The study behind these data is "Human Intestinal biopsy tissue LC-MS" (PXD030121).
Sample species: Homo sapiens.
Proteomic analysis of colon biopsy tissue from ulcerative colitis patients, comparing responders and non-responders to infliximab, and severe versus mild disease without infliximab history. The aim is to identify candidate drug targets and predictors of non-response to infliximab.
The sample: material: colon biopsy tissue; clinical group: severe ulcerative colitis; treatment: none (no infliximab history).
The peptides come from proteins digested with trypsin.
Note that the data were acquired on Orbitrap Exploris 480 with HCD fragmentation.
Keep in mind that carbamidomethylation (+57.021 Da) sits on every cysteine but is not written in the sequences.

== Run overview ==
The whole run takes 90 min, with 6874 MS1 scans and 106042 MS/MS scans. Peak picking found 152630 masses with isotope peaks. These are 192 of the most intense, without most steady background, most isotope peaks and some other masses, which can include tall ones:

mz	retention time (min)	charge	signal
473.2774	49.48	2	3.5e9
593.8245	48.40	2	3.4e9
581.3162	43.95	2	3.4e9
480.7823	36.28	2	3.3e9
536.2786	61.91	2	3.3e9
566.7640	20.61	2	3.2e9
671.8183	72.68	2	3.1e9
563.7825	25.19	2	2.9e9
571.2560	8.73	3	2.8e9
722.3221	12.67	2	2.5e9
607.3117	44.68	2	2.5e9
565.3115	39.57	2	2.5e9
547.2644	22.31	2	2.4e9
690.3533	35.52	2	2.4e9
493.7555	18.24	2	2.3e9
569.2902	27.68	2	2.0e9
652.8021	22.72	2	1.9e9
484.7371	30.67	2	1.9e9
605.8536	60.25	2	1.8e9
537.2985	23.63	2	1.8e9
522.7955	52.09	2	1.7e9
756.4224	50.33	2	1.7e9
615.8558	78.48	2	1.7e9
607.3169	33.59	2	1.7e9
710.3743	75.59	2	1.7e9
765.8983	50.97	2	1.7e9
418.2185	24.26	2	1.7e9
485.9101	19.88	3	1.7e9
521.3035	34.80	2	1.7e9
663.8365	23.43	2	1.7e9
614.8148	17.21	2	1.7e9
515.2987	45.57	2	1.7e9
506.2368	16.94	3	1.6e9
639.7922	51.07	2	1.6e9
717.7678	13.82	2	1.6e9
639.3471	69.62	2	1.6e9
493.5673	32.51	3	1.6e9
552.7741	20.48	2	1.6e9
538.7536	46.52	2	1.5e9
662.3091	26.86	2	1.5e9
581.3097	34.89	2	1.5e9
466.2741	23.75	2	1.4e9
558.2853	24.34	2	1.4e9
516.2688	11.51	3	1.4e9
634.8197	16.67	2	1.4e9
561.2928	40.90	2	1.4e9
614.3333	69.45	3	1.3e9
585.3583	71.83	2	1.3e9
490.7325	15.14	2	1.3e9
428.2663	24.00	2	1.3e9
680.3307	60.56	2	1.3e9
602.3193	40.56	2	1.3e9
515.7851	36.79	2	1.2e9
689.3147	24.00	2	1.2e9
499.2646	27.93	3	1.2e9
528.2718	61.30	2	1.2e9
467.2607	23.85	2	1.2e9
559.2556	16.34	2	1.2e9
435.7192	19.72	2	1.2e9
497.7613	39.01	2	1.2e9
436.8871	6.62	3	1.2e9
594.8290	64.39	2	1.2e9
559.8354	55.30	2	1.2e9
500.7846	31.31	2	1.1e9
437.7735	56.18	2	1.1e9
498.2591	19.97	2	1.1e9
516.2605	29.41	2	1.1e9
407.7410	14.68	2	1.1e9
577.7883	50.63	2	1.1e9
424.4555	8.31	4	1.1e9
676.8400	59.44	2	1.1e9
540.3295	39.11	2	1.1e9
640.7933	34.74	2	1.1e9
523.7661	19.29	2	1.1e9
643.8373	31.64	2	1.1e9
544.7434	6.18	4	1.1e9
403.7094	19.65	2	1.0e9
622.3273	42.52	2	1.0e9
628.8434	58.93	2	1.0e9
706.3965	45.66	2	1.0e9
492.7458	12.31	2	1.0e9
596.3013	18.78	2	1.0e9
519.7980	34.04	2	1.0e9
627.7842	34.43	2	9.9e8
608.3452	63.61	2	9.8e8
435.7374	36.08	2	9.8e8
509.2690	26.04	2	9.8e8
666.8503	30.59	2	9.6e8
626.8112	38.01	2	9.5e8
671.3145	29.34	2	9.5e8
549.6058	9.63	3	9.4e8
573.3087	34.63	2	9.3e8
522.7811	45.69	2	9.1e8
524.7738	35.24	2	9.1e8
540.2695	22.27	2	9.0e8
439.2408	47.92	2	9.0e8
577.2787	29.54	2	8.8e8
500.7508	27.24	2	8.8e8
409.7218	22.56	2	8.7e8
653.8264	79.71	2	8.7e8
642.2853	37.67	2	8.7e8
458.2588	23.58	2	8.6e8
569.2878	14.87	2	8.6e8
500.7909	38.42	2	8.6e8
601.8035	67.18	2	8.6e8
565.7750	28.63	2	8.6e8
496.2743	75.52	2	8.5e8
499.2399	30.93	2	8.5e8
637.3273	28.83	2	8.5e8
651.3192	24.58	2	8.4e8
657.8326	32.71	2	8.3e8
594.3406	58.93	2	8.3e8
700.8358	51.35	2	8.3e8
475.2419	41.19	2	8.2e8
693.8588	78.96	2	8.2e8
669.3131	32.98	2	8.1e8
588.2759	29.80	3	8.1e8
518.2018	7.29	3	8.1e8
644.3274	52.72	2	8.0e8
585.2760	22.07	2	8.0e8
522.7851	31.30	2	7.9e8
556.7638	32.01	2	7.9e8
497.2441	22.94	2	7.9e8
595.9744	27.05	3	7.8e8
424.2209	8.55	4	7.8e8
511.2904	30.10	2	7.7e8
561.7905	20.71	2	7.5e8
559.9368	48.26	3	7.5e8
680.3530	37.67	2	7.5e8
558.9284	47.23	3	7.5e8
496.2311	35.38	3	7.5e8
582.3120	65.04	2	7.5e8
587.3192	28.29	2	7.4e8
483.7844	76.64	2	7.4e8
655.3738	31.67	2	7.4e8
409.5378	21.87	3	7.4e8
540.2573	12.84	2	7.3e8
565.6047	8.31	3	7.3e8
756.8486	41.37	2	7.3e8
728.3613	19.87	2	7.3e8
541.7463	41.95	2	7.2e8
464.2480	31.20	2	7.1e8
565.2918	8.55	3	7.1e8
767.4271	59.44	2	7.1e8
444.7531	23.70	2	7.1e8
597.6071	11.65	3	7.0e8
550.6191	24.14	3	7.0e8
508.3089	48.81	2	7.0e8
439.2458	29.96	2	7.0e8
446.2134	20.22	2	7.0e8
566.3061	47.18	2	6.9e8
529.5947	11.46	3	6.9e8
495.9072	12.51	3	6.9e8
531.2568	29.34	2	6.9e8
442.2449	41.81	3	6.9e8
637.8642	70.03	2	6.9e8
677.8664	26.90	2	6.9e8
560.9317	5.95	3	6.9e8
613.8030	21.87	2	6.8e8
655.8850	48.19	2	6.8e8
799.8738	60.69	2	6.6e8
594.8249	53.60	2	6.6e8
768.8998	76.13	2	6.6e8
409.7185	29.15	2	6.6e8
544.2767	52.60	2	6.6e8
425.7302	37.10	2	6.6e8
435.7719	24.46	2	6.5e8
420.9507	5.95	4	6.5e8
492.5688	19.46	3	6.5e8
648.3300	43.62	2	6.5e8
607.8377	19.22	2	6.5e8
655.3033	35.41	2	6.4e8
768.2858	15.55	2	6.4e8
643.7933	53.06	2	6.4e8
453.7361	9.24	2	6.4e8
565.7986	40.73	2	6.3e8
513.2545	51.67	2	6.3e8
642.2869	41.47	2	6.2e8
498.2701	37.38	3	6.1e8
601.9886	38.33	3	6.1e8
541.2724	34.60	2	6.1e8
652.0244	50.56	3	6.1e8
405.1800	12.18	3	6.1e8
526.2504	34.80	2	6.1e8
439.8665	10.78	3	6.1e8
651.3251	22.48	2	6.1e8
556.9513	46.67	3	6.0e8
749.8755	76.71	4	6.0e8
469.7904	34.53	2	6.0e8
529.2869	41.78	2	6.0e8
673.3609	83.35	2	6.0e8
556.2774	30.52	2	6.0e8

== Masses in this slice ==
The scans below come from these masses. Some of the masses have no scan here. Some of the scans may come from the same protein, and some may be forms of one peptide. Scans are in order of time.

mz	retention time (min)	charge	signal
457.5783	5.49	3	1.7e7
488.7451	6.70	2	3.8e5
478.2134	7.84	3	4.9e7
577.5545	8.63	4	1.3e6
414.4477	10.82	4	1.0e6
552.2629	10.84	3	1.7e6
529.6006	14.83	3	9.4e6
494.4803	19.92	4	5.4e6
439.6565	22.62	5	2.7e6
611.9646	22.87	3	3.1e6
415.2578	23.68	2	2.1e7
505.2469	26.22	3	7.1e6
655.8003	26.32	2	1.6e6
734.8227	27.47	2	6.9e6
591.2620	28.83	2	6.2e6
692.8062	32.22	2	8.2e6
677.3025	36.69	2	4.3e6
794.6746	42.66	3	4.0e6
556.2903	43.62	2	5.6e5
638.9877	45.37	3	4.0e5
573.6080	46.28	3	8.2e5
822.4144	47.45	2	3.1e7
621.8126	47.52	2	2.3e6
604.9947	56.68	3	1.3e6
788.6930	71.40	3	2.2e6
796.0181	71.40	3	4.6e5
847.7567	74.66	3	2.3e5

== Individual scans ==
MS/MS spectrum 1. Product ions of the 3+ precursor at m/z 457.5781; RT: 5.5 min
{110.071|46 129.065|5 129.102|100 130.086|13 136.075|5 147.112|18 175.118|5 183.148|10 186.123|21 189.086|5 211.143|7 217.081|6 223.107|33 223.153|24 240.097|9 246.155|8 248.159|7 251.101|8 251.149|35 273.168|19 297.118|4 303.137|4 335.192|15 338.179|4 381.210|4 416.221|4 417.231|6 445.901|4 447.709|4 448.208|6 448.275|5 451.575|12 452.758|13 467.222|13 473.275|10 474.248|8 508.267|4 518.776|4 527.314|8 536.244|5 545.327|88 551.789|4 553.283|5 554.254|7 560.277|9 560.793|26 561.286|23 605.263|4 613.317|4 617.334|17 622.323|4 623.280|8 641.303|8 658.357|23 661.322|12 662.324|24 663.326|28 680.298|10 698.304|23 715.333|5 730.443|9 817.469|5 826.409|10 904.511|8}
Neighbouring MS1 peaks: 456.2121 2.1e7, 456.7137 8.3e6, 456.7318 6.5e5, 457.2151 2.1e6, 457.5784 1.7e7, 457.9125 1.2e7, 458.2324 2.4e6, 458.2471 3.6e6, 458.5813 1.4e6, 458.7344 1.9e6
Assignment: HLSESSGKPLSTK
Reliability: very strong
What each peak is: y1 at 147.112, y2 at 248.159, y3 at 335.192, y4 at 448.275, y5 at 545.327, y5^2 at 273.168, y7 at 730.443, y8 at 817.469, y9 at 904.511, y9^2 at 452.758, y11^2 at 560.793, y12^2 at 617.334, b2 at 251.149, b3 at 338.179, b4 at 467.222, b5 at 554.254, b7 at 698.304, b8 at 826.409, b10^2 at 518.776, y1-18 at 129.102, y1-17 at 130.086, y5-18 at 527.314, y10-18^2 at 508.267, y11-18^2 at 551.789, b5-18 at 536.244, b6-18 at 623.280, b7-18 at 680.298, b11-18^2 at 553.283, a2 at 223.153, precursor-18^3 at 451.575, int PL-28 at 183.148, int GK at 186.123, int ST at 189.086, int PL at 211.143, int SE at 217.081, imm. H at 110.071

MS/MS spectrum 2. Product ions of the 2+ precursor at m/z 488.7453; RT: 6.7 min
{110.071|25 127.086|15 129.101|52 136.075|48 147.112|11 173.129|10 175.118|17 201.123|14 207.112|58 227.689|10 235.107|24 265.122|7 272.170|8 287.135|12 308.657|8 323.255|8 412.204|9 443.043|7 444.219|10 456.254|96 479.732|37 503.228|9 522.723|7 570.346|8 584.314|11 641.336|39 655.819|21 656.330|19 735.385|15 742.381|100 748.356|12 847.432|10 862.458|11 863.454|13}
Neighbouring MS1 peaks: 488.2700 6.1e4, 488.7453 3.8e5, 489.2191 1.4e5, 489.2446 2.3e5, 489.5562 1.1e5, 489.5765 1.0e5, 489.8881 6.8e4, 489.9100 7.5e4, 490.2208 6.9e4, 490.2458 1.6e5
Assignment: AYTGQPSPR
Reliability: very strong
What each peak is: y1 at 175.118, y2 at 272.170, y4 at 456.254, y5 at 584.314, y6 at 641.336, y7 at 742.381, b2 at 235.107, y8-18^2 at 444.219, b5-18 at 503.228, a2 at 207.112, int TGQ at 287.135, imm. Y at 136.075

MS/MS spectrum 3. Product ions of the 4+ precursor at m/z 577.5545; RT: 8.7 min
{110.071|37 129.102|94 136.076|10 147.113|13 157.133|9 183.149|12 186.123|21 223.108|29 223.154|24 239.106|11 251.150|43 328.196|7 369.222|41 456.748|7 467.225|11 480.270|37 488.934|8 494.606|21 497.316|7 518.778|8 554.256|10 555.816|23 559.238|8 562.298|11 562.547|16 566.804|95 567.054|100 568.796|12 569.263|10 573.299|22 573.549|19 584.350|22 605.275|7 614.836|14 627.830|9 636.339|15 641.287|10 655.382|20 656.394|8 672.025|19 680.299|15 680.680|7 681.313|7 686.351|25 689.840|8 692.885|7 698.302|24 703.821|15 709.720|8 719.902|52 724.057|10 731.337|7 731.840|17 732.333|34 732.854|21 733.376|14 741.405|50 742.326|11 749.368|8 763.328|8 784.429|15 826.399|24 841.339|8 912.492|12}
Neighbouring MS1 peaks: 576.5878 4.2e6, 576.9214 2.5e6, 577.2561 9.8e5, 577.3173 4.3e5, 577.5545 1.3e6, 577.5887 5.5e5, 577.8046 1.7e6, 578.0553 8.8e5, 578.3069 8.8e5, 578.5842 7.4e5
Against scan 1, the neutral mass is about 936.48 Da heavier. Shared peaks include that scan's b2, b4, b5, b7, b8 and b10^2. Moved by the same mass, divided by the ion's charge: scan 1's y5^2 to 741.405 (y13^2 here).
Assignment: HLSESSGKPLSTK(carb)QEASKPPR
Reliability: moderate
What each peak is: y3 at 369.222, y4 at 497.316, y5 at 584.350, y6 at 655.382, y6^2 at 328.196, y7 at 784.429, y8 at 912.492, y8^2 at 456.748, y11^2 at 636.339, y12^2 at 692.885, y13^2 at 741.405, y13^3 at 494.606, y19^3 at 686.351, y20^3 at 724.057, b2 at 251.150, b4 at 467.225, b5 at 554.256, b6 at 641.287, b7 at 698.302, b8 at 826.399, b10^2 at 518.778, b11^2 at 562.298, y11-17^2 at 627.830, b7-18 at 680.299, b13-17^2 at 689.840, a2 at 223.154, precursor-17^4 at 573.299, imm. H at 110.071, precursor-17^4 iso1 at 573.549

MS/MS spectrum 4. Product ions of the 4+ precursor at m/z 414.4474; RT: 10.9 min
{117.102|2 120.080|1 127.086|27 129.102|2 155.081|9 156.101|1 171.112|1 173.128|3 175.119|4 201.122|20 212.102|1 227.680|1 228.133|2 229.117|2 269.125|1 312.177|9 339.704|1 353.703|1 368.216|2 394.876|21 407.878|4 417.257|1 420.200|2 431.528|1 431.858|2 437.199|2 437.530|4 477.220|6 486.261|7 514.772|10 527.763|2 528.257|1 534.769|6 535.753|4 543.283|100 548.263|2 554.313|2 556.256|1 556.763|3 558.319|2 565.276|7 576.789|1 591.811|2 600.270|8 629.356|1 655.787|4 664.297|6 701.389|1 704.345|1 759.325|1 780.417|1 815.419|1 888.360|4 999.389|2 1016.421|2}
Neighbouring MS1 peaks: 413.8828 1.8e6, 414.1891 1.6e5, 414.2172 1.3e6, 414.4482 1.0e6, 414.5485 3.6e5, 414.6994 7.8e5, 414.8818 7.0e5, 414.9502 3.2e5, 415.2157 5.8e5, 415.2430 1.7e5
Assignment: DIVQETQREEDHR
Reliability: very strong
What each peak is: y1 at 175.119, y2 at 312.177, y4 at 556.256, y8^2 at 535.753, y9^2 at 600.270, y10^2 at 664.297, b2 at 229.117, y10-17^2 at 655.787, a2 at 201.122

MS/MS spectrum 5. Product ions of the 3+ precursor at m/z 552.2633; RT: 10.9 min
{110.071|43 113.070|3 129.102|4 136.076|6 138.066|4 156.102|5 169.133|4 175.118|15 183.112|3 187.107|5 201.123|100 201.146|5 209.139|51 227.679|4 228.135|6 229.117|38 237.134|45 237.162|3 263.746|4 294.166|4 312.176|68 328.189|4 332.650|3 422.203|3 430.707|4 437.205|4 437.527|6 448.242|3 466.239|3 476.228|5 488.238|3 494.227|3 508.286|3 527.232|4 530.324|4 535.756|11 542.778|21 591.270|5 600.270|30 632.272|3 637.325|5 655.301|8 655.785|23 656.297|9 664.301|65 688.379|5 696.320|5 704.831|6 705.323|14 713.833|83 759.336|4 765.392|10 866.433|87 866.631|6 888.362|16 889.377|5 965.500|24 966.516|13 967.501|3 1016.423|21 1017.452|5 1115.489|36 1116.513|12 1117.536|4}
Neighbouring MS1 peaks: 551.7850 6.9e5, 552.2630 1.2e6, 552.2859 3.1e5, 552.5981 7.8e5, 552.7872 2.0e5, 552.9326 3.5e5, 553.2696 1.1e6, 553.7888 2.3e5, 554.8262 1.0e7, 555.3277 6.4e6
Same neutral mass as scan 4, at another charge and at about the same time. Shared peaks include that scan's b2, y1, y2, y8^2, y9^2 and y10^2.
Assignment: DIVQETQREEDHR
Reliability: very strong
What each peak is: y1 at 175.118, y2 at 312.176, y8^2 at 535.756, y9^2 at 600.270, y10^2 at 664.301, y11^2 at 713.833, y11^3 at 476.228, b2 at 229.117, b3 at 328.189, y2-18 at 294.166, y8-17^2 at 527.232, y9-18^2 at 591.270, y10-18^2 at 655.301, y10-17^2 at 655.785, y11-18^2 at 704.831, y11-17^2 at 705.323, a2 at 201.123, int VQ at 228.135, imm. H at 110.071
Probably mixed in: HVTQEFVSR/2 at m/z 551.78, with b2 at 237.134, b4 at 466.239, y4 at 508.286, y5 at 637.325, y7 at 866.433, y8 at 965.500

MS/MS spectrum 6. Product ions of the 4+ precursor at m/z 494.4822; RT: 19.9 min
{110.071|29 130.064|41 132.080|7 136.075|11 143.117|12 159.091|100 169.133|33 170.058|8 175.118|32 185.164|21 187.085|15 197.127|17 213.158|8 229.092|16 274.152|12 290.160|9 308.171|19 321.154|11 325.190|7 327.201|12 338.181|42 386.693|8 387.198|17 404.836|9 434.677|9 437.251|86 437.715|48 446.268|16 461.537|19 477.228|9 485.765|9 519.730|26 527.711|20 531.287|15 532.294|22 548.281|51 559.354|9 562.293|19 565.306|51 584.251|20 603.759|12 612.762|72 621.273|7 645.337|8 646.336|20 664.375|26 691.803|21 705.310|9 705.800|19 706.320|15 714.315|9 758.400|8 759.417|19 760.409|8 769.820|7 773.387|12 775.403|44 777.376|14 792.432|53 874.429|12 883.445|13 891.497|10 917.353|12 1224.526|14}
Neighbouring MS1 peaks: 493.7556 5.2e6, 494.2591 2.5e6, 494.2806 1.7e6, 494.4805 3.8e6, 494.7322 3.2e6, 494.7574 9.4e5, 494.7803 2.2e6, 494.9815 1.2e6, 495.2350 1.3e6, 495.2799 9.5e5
Assignment: GLHSENREDEGWQVYR
Reliability: very strong
What each peak is: y1 at 175.118, y2 at 338.181, y3 at 437.251, y4 at 565.306, b3 at 308.171, b9^2 at 519.730, b10^2 at 584.251, b11 at 1224.526, b11^2 at 612.762, b12^2 at 705.800, y2-17 at 321.154, y4-17 at 548.281, b3-18 at 290.160, b11-18^2 at 603.759, a2 at 143.117, imm. H at 110.071, imm. Y at 136.075, imm. W at 159.091

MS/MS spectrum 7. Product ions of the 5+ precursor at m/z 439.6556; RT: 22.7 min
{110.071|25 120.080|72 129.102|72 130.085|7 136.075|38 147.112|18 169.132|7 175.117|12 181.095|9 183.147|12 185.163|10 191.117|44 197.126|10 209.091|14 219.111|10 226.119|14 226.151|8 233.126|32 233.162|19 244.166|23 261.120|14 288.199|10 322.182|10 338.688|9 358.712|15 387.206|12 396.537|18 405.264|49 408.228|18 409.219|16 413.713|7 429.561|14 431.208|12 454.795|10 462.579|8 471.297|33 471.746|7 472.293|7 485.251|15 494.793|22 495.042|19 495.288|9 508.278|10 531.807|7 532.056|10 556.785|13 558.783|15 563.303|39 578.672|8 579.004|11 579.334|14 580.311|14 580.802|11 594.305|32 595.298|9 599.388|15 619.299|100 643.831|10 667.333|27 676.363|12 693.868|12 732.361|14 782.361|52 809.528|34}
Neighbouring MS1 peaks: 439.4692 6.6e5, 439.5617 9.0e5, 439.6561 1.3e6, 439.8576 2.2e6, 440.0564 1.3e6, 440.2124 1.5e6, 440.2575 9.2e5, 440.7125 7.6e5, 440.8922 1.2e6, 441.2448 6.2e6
Assignment: AFNKPHLANGHVVPIKPQVK
Reliability: strong
What each peak is: y1 at 147.112, y4 at 471.297, y5 at 599.388, y7 at 809.528, y7^2 at 405.264, y8^2 at 454.795, y16^3 at 578.672, b2 at 219.111, b11^2 at 594.305, b11^3 at 396.537, b12^2 at 643.831, b12^3 at 429.561, b13^3 at 462.579, y1-18 at 129.102, y1-17 at 130.085, a2 at 191.117, imm. H at 110.071, imm. F at 120.080, y16^3 iso1 at 579.004, y16^3 iso2 at 579.334

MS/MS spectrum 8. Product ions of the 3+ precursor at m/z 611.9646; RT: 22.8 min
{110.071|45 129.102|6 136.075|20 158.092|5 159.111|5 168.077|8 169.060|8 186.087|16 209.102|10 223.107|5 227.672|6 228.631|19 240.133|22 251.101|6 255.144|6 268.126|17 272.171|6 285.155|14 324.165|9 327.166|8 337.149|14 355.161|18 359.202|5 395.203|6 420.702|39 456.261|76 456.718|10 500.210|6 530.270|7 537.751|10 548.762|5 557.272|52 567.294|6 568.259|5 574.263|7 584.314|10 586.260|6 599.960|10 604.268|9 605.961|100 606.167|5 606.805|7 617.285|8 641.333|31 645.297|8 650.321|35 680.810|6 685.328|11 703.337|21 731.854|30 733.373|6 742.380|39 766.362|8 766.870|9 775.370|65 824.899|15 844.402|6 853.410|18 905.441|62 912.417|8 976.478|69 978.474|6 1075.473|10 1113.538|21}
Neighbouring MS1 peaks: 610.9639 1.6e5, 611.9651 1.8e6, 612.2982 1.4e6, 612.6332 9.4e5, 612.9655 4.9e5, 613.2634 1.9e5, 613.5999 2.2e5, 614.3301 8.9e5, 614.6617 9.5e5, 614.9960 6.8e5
Compared with scan 2, this peptide measures about 857.40 Da heavier. Recurring here: that scan's y2, y5, y6 and y7.
Assignment: QGVSYSVHAYTGQPSPR
Reliability: very strong
What each peak is: y2 at 272.171, y3 at 359.202, y4^2 at 228.631, y5 at 584.314, y6 at 641.333, y7 at 742.380, y8 at 905.441, y9 at 976.478, y10 at 1113.538, y10^2 at 557.272, y11^2 at 606.805, y12^2 at 650.321, y13^2 at 731.854, y14^2 at 775.370, y15^2 at 824.899, y16^2 at 853.410, b2 at 186.087, b3 at 285.155, y2-17 at 255.144, y10-17^2 at 548.762, y14-18^2 at 766.362, y16-18^2 at 844.402, b2-18 at 168.077, b2-17 at 169.060, b3-17 at 268.126, b4-17 at 355.161, b6-18 at 604.268, b7-18 at 703.337, b8-18^2 at 420.702, b9-17 at 912.417, b10-17 at 1075.473, b10-18^2 at 537.751, b13-18^2 at 680.810, a2 at 158.092, precursor-18^3 at 605.961, int HA at 209.102, int SY-28 at 223.107, int SY at 251.101, int SVH at 324.165, int SVHA at 395.203, imm. H at 110.071, imm. Y at 136.075, y14-18^2 iso1 at 766.870

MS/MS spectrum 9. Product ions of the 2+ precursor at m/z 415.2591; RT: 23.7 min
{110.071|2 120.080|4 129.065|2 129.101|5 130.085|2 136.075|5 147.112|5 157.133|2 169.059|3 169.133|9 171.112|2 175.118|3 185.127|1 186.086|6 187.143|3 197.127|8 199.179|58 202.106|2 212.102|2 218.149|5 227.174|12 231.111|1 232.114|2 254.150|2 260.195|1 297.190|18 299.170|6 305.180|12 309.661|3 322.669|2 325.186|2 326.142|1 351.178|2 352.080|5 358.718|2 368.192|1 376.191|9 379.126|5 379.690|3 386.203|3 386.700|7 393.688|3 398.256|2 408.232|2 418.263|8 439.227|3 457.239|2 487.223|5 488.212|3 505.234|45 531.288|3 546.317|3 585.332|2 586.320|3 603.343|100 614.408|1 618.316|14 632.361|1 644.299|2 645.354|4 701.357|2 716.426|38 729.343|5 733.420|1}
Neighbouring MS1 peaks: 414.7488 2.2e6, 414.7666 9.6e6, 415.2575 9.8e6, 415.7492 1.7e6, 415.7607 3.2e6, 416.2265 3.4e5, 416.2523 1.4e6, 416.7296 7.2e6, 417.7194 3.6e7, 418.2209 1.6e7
Assignment: LLGQLSAK
Reliability: very strong
What each peak is: y1 at 147.112, y2 at 218.149, y3 at 305.180, y4 at 418.263, y5 at 546.317, y6 at 603.343, y7 at 716.426, y7^2 at 358.718, b2 at 227.174, y1-18 at 129.101, y1-17 at 130.085, y6-18 at 585.332, y6-17 at 586.320, a2 at 199.179, int LG at 171.112, int GQ at 186.086, int LGQ at 299.170, int GQLS at 386.203

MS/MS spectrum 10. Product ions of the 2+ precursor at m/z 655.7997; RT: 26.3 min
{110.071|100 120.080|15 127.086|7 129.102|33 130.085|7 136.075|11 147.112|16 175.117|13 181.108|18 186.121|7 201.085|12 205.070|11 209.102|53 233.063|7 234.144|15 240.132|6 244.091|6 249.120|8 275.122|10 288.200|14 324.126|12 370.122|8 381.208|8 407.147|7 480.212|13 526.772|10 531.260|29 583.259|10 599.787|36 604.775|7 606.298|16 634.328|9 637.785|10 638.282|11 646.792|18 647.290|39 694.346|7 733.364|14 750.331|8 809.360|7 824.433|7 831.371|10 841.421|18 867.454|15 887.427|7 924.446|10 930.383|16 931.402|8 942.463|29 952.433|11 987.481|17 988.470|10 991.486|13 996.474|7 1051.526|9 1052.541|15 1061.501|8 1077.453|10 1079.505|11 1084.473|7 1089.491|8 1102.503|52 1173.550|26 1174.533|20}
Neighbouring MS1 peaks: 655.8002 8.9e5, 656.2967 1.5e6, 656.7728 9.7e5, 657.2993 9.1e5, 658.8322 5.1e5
Assignment: HADGVFTSDFSK
Reliability: very strong
What each peak is: y1 at 147.112, y2 at 234.144, y3 at 381.208, y5 at 583.259, y7 at 831.371, y9 at 987.481, y10 at 1102.503, y11 at 1173.550, b2 at 209.102, b3 at 324.126, b5 at 480.212, b9 at 930.383, b10 at 1077.453, y1-18 at 129.102, y1-17 at 130.085, y10-18 at 1084.473, a2 at 181.108, precursor-18^2 at 646.792, precursor-17^2 at 647.290, int ADG at 244.091, int FT at 249.120, imm. H at 110.071, imm. F at 120.080

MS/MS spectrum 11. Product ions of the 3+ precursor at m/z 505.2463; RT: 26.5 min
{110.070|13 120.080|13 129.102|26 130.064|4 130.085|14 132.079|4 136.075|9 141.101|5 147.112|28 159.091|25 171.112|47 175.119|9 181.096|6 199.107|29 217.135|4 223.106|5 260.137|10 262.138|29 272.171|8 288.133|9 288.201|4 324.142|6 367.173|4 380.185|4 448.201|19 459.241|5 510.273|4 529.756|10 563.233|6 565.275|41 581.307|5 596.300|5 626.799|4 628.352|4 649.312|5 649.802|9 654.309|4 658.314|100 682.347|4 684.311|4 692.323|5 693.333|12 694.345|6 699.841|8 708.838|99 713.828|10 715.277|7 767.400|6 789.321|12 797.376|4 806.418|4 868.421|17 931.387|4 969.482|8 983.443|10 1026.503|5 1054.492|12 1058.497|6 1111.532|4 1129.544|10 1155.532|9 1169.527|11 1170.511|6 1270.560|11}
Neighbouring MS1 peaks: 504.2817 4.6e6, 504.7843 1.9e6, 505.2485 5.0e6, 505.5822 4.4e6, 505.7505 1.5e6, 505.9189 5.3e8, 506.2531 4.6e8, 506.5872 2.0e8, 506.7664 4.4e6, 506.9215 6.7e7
Assignment: PTWALRPEDGEDK
Reliability: very strong
What each peak is: y1 at 147.112, y2 at 262.138, y4 at 448.201, y5 at 563.233, y7 at 789.321, y9 at 1058.497, y9^2 at 529.756, y10 at 1129.544, y10^2 at 565.275, y11^2 at 658.314, y12^2 at 708.838, b2 at 199.107, b11^2 at 626.799, b12^2 at 684.311, y1-18 at 129.102, y1-17 at 130.085, y10-18 at 1111.532, y11-18^2 at 649.312, y11-17^2 at 649.802, b2-18 at 181.096, b3-18 at 367.173, a2 at 171.112, int TW-28 at 260.137, int TW at 288.133, imm. W at 159.091

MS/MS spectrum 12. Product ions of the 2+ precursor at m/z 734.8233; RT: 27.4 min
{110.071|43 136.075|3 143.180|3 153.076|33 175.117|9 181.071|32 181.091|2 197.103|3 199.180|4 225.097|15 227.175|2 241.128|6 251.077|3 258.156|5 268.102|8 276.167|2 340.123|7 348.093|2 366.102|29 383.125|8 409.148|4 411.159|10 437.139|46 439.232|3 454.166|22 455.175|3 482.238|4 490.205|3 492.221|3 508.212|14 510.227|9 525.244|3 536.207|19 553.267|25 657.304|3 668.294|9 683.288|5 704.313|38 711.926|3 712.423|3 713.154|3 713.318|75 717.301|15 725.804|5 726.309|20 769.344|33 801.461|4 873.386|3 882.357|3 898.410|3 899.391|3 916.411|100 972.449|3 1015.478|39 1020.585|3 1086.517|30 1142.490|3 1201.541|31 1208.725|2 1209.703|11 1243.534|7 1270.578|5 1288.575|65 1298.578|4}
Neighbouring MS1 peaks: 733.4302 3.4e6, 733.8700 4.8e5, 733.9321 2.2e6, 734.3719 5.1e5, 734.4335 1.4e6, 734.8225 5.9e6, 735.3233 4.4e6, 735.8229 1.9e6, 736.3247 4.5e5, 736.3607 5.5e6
Assignment: (carb)-HSDAVFTDNYTR
Reliability: strong
What each peak is: y1 at 175.117, y2 at 276.167, y3 at 439.232, y4 at 553.267, y5 at 668.294, y6 at 769.344, y7 at 916.411, y8 at 1015.478, y9 at 1086.517, y10 at 1201.541, y11 at 1288.575, b1 at 181.071, b2 at 268.102, b3 at 383.125, b4 at 454.166, y2-18 at 258.156, y7-17 at 899.391, a1 at 153.076, precursor-17^2 at 726.309, imm. H at 110.071, imm. Y at 136.075

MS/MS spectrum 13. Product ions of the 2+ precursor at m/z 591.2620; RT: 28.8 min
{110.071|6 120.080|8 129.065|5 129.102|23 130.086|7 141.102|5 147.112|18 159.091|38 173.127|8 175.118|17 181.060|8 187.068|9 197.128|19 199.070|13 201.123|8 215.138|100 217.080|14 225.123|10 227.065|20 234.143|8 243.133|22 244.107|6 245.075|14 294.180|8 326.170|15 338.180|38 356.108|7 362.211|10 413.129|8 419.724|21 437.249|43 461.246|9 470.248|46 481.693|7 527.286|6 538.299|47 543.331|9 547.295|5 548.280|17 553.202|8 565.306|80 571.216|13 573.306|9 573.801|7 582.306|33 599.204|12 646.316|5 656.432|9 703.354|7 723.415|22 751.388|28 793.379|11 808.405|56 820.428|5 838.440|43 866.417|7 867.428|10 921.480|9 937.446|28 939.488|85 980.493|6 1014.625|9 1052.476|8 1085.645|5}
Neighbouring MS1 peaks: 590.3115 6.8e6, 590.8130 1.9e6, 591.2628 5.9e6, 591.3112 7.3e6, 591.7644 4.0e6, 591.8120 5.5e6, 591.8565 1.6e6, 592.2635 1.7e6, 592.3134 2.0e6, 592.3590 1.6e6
Against scan 6, the neutral mass is about 793.39 Da lighter. Shared peaks include that scan's y1, y2, y3 and y4.
Assignment: EDEGWQVYR
Reliability: very strong
What each peak is: y1 at 175.118, y2 at 338.180, y3 at 437.249, y4 at 565.306, y5 at 751.388, y6 at 808.405, y7 at 937.446, y8 at 1052.476, b2 at 245.075, y4-18 at 547.295, y4-17 at 548.280, b2-18 at 227.065, b3-18 at 356.108, b4-18 at 413.129, b5-18 at 599.204, a2 at 217.080, imm. W at 159.091

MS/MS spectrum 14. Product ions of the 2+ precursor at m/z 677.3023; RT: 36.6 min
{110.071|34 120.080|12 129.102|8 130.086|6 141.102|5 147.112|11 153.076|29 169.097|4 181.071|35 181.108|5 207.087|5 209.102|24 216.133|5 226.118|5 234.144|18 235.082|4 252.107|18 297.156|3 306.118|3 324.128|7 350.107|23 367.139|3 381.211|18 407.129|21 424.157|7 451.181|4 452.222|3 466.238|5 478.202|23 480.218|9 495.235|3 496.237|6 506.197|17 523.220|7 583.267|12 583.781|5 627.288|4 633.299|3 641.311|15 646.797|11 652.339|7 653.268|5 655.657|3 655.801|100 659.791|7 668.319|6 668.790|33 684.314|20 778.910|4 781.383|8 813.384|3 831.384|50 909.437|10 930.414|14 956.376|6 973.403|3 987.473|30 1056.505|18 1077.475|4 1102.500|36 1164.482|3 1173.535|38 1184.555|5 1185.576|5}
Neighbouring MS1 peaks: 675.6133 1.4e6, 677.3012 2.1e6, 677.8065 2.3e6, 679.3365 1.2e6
Compared with scan 10, the neutral mass is about 43.01 Da heavier. Recurring here: that scan's y1, y2, y3, y5, y7, y9, y10 and y11. Shifted by that mass: scan 10's b2 to 252.107, b5 to 523.220, b9 to 973.403.
Assignment: (carb)-HADGVFTSDFSK
Reliability: strong
What each peak is: y1 at 147.112, y2 at 234.144, y3 at 381.211, y4 at 496.237, y5 at 583.267, y6 at 684.314, y7 at 831.384, y9 at 987.473, y10 at 1102.500, y11 at 1173.535, b1 at 181.071, b2 at 252.107, b4 at 424.157, b5 at 523.220, b9 at 973.403, y1-18 at 129.102, y1-17 at 130.086, y2-18 at 216.133, b9-18^2 at 478.202, a1 at 153.076, precursor-17^2 at 668.790, int FTSD at 451.181, imm. H at 110.071, imm. F at 120.080

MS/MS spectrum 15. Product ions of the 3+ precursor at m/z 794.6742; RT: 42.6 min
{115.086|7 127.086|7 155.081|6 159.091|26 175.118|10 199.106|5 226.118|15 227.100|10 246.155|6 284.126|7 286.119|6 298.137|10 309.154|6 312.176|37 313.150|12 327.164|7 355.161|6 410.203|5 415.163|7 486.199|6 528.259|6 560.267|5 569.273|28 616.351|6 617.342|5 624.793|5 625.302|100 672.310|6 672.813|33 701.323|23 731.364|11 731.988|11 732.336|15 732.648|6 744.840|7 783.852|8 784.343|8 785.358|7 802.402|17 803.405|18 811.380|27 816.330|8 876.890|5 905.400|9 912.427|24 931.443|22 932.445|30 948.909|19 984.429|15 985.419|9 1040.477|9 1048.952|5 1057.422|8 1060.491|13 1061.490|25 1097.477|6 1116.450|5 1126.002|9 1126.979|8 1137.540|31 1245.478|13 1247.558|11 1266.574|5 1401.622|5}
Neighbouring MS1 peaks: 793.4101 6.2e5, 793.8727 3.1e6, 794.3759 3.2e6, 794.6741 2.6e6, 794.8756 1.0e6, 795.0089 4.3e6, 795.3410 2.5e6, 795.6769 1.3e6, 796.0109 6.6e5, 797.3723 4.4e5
Assignment: MGPEASGWGQDEPQTWPTDHR
Reliability: very strong
What each peak is: y1 at 175.118, y2 at 312.176, y5 at 625.302, y6 at 811.380, y7 at 912.427, y8 at 1040.477, y9 at 1137.540, y9^2 at 569.273, y10 at 1266.574, y13^2 at 783.852, y14^2 at 876.890, y15^2 at 905.400, y16^2 at 948.909, y17^2 at 984.429, y18^2 at 1048.952, y19^2 at 1097.477, y19^3 at 731.988, b3 at 286.119, b4 at 415.163, b5 at 486.199, b8 at 816.330, b12 at 1245.478, y9-18^2 at 560.267, y10-18^2 at 624.793, int GP-28 at 127.086, int GP at 155.081, int PT at 199.106, int PQ at 226.118, int PE at 227.100, int PEA at 298.137, int PQT-18 at 309.154, int PQT at 327.164, int EPQ at 355.161, imm. W at 159.091

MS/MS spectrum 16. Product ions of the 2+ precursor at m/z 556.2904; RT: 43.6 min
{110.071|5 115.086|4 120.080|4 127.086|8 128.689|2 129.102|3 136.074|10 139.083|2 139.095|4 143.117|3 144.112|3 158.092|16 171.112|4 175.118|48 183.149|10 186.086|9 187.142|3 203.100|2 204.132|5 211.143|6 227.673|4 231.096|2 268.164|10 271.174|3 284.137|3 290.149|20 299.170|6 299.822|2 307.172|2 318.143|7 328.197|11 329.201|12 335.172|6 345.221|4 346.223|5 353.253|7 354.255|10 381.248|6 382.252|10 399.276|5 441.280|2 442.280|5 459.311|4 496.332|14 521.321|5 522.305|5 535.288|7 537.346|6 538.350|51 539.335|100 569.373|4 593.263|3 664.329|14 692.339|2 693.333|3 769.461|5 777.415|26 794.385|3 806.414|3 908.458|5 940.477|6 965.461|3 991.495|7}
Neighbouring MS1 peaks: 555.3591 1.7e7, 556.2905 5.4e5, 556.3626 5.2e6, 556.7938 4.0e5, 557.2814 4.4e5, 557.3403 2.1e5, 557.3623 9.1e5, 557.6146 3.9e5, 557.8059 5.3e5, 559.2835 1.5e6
Assignment: K(carb)YLESLMGK
Reliability: strong
What each peak is: y2 at 204.132, y5 at 535.288, y8 at 940.477, b2 at 335.172, b5 at 664.329, b6 at 777.415, b7 at 908.458, b8 at 965.461, y1-18 at 129.102, b2-17 at 318.143, a1 at 144.112, a2 at 307.172, imm. Y at 136.074

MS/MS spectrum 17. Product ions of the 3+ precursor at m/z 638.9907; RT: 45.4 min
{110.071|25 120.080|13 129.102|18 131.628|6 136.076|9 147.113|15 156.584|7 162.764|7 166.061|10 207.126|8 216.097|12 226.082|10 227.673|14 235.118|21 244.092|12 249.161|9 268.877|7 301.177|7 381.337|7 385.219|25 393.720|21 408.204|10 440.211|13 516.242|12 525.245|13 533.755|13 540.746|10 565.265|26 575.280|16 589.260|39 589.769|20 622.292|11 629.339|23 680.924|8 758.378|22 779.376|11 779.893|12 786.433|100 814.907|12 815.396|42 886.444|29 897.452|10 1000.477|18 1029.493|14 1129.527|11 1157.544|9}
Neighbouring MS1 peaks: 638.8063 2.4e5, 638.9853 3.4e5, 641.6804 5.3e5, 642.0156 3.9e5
Assignment: DRIPFEGANEPDQVSLK
Reliability: very strong
What each peak is: y1 at 147.113, y7 at 786.433, y7^2 at 393.720, b3 at 385.219, b5 at 629.339, b6 at 758.378, b7 at 815.396, b7^2 at 408.204, b8 at 886.444, b9 at 1000.477, b10 at 1129.527, b10^2 at 565.265, y1-18 at 129.102, y8-18 at 897.452, int NE-28 at 216.097, int NE-18 at 226.082, int NE at 244.092, int PDQV at 440.211, imm. F at 120.080

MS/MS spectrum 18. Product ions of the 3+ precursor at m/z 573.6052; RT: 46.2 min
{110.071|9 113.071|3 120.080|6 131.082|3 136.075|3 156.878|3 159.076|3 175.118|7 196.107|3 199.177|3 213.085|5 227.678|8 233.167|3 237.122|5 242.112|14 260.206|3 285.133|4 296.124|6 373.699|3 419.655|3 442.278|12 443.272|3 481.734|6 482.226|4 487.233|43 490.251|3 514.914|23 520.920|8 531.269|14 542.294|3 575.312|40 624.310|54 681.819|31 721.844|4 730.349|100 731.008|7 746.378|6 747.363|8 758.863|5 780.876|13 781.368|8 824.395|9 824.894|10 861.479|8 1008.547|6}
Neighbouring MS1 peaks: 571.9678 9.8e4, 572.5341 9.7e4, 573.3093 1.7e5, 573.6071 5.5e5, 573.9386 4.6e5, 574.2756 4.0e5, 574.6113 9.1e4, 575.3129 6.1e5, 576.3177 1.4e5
Assignment: not identified

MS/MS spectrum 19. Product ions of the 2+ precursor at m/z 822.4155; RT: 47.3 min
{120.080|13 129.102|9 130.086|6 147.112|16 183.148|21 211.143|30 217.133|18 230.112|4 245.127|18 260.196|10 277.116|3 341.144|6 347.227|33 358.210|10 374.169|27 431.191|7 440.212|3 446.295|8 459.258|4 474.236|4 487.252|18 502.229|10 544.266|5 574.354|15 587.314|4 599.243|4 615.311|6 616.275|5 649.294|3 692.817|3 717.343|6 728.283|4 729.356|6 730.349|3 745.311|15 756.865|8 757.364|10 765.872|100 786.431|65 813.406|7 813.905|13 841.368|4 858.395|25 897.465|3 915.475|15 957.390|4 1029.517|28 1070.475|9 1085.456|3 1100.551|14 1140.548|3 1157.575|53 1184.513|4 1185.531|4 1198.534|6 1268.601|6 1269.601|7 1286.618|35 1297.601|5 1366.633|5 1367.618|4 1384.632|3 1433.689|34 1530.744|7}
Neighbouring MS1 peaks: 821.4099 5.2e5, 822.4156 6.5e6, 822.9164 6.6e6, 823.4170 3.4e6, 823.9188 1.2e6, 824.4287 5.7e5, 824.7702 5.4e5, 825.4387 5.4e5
Relative to scan 17, the neutral mass is about 271.13 Da lighter. Recurring here: that scan's y1 and y7. Moved by the same mass: that scan's b5 to 358.210 (b3 here), b6 to 487.252 (b4 here), b8 to 615.311 (b6 here), b9 to 729.356 (b7 here), b10 to 858.395 (b8 here).
Assignment: IPFEGANEPDQVSLK
Reliability: very strong
What each peak is: y1 at 147.112, y2 at 260.196, y3 at 347.227, y4 at 446.295, y5 at 574.354, y7 at 786.431, y8 at 915.475, y9 at 1029.517, y10 at 1100.551, y11 at 1157.575, y12 at 1286.618, y13 at 1433.689, y13^2 at 717.343, y14 at 1530.744, y14^2 at 765.872, b2 at 211.143, b3 at 358.210, b4 at 487.252, b6 at 615.311, b7 at 729.356, b8 at 858.395, b10 at 1070.475, b11 at 1198.534, b12 at 1297.601, b13 at 1384.632, y1-18 at 129.102, y1-17 at 130.086, y8-18 at 897.465, y11-17 at 1140.548, y12-18 at 1268.601, y12-17 at 1269.601, y14-18^2 at 756.865, y14-17^2 at 757.364, b8-17 at 841.368, b13-18 at 1366.633, b13-17 at 1367.618, a2 at 183.148, a4 at 459.258, a6 at 587.314, precursor-18^2 at 813.406, precursor-17^2 at 813.905, int PF-28 at 217.133, int PF at 245.127, int FE at 277.116, int NEP at 341.144, int PFE at 374.169, int PFEG at 431.191, int PDQV at 440.212, int PFEGA at 502.229, imm. F at 120.080

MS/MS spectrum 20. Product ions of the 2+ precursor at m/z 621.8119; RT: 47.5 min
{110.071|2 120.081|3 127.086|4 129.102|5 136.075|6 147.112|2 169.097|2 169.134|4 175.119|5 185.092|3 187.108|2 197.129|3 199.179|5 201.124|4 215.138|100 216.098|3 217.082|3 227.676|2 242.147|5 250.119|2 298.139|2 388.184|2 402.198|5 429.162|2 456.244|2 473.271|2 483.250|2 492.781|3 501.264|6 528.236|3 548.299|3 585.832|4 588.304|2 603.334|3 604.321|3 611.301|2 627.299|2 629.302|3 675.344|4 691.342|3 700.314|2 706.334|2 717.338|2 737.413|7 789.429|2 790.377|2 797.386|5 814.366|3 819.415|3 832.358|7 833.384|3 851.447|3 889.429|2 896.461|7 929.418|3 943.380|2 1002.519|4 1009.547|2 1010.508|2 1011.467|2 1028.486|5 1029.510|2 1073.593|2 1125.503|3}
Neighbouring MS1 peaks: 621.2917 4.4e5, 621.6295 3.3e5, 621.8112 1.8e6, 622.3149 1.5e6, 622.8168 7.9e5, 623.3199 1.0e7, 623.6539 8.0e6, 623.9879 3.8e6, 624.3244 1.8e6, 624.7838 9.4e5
Assignment: VSSNISEDPVPV
Reliability: very strong
What each peak is: y2 at 215.138, b2 at 187.108, b4 at 388.184, b5 at 501.264, b6 at 588.304, b7 at 717.338, b8 at 832.358, b9 at 929.418, b10 at 1028.486, y2-18 at 197.129, b2-18 at 169.097, b5-18 at 483.250, b7-17 at 700.314, b8-18 at 814.366, b10-17 at 1011.467, a5 at 473.271, int IS at 201.124, int SE at 217.082, int SSNI at 402.198, int SEDP at 429.162

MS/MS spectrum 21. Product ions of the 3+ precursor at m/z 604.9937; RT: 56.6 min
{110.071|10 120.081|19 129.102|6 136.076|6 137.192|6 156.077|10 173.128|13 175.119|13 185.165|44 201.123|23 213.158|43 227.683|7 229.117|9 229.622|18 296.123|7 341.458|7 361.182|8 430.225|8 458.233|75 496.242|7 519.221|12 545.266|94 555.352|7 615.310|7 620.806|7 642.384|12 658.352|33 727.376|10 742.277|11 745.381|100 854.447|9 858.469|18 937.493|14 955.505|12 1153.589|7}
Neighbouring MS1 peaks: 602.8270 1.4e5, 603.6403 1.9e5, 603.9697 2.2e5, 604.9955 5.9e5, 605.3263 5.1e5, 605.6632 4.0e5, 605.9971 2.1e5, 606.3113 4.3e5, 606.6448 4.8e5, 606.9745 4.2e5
Assignment: IVMTQSPPTLSLSPGER
Reliability: strong
What each peak is: y1 at 175.119, y3 at 361.182, y4 at 458.233, y4^2 at 229.622, y5 at 545.266, y6 at 658.352, y7 at 745.381, y8 at 858.469, b2 at 213.158, b8 at 854.447, b9 at 955.505, y7-18 at 727.376, b9-18 at 937.493, a2 at 185.165, int LS-28 at 173.128, int LS at 201.123

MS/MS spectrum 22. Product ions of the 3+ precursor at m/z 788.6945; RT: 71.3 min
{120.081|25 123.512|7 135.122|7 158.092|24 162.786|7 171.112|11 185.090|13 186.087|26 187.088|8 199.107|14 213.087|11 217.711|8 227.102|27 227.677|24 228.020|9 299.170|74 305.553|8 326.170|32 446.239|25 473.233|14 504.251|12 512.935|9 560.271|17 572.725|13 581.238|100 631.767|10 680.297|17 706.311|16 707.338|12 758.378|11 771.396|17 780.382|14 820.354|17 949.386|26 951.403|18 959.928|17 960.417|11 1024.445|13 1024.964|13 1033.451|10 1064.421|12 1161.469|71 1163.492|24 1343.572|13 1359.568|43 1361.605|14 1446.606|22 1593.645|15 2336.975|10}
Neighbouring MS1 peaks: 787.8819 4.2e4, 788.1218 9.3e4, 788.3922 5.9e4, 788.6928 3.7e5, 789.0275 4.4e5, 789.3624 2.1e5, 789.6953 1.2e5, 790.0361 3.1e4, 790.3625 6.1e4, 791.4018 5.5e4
Assignment: NALFPEVFSPTPDENSDQNSR
Reliability: very strong
What each peak is: y4 at 504.251, y6 at 706.311, y7 at 820.354, y8 at 949.386, y9 at 1064.421, y10 at 1161.469, y10^2 at 581.238, y11^2 at 631.767, y12 at 1359.568, y12^2 at 680.297, y13 at 1446.606, y17^2 at 959.928, y18^2 at 1033.451, b2 at 186.087, b3 at 299.170, b4 at 446.239, b7 at 771.396, y10-17^2 at 572.725, y17-17^2 at 951.403, y18-18^2 at 1024.445, y18-17^2 at 1024.964, a2 at 158.092, int PT-28 at 171.112, int SP at 185.090, int PT at 199.107, int PD at 213.087, int PE at 227.102, int PEV at 326.170, int PEVFS at 560.271, imm. F at 120.081

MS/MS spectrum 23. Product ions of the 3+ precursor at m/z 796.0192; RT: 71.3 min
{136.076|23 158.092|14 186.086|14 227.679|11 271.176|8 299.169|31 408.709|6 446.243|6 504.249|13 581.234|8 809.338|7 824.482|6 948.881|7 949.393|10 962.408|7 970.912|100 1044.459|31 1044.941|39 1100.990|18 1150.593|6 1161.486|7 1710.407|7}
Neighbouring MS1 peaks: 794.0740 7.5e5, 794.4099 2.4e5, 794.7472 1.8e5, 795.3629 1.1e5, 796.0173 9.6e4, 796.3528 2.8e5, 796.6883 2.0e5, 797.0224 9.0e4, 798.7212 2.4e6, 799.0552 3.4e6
Assignment: NALFPEVFSPTPDENSDQNSR with a sodium ion in place of a proton (+21.982 Da) (unlocalised)
Reliability: weak
What each peak is: y4 at 504.249, y8 at 949.393, y10 at 1161.486, y10^2 at 581.234, y17^2 at 970.912, y18^2 at 1044.459, y19^2 at 1100.990, b2 at 186.086, b3 at 299.169, b4 at 446.243, y17-17^2 at 962.408, a2 at 158.092, a3 at 271.176

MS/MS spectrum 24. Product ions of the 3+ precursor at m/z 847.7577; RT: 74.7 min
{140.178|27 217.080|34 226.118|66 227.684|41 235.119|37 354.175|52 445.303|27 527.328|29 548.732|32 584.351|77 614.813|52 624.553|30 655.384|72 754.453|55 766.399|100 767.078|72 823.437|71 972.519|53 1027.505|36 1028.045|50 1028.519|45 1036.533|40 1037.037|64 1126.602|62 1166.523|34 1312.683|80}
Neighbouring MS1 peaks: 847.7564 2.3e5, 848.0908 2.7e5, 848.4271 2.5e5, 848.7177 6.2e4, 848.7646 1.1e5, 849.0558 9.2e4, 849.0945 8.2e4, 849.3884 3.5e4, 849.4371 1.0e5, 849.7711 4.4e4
Assignment: DEPQQAQVPHVWGWEVAGAPALR
Reliability: strong
What each peak is: y5 at 527.328, y6 at 584.351, y7 at 655.384, y8 at 754.453, y11 at 1126.602, y12 at 1312.683, y15^2 at 823.437, y18^2 at 972.519, y19^2 at 1036.533, y14-17^2 at 766.399, y19-17^2 at 1028.045, a2 at 217.080, int PQ at 226.118, int PH at 235.119, int PQQ at 354.175, y19^2 iso1 at 1037.037

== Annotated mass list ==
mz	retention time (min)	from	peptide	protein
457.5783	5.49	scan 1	HLSESSGKPLSTK	MISP
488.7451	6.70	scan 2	AYTGQPSPR	MISP
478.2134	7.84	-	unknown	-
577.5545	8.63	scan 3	HLSESSGKPLSTK(carb)QEASKPPR (uncertain)	MISP, if the peptide is right
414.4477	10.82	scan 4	DIVQETQREEDHR	MISP
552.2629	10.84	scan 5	DIVQETQREEDHR	MISP
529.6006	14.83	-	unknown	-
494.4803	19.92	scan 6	GLHSENREDEGWQVYR	MISP
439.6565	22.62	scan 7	AFNKPHLANGHVVPIKPQVK	MISP
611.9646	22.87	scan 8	QGVSYSVHAYTGQPSPR	MISP
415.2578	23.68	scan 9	LLGQLSAK	VIP
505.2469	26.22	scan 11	PTWALRPEDGEDK	MISP
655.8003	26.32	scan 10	HADGVFTSDFSK	VIP
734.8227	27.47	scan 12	(carb)-HSDAVFTDNYTR	VIP
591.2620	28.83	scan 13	EDEGWQVYR	MISP
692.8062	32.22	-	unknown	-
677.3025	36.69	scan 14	(carb)-HADGVFTSDFSK	VIP
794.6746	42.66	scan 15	MGPEASGWGQDEPQTWPTDHR	MISP
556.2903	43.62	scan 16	K(carb)YLESLMGK	VIP
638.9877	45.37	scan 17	DRIPFEGANEPDQVSLK	VIP
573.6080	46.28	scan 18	unknown	-
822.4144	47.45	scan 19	IPFEGANEPDQVSLK	VIP
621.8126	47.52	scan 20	VSSNISEDPVPV	VIP
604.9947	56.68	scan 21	IVMTQSPPTLSLSPGER	IGKV3-7
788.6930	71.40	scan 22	NALFPEVFSPTPDENSDQNSR	MISP
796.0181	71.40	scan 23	NALFPEVFSPTPDENSDQNSR with a sodium ion in place of a proton (+21.982 Da); the site is not settled (only a guess)	MISP, if the peptide is right
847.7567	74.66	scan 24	DEPQQAQVPHVWGWEVAGAPALR	MISP

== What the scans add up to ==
- Scans 1, 2, 4, 5, 6, 7, 8, 11, 13, 15, 22 and 24: 11 peptides of Mitotic interactor and substrate of PLK1 (MISP, Q8IVT2). These scans cover residues 36-56, 64-96, 107-119, 233-252, 354-366, 469-481, 515-537 and 567-587 of its 679 residues. Scans 3 and 23 may belong here too.
- Scans 9, 10, 12, 14, 16, 17, 19 and 20: 7 peptides of VIP peptides (VIP, P01282). These scans cover residues 39-55, 81-109, 111-122 and 125-136 of its 170 residues.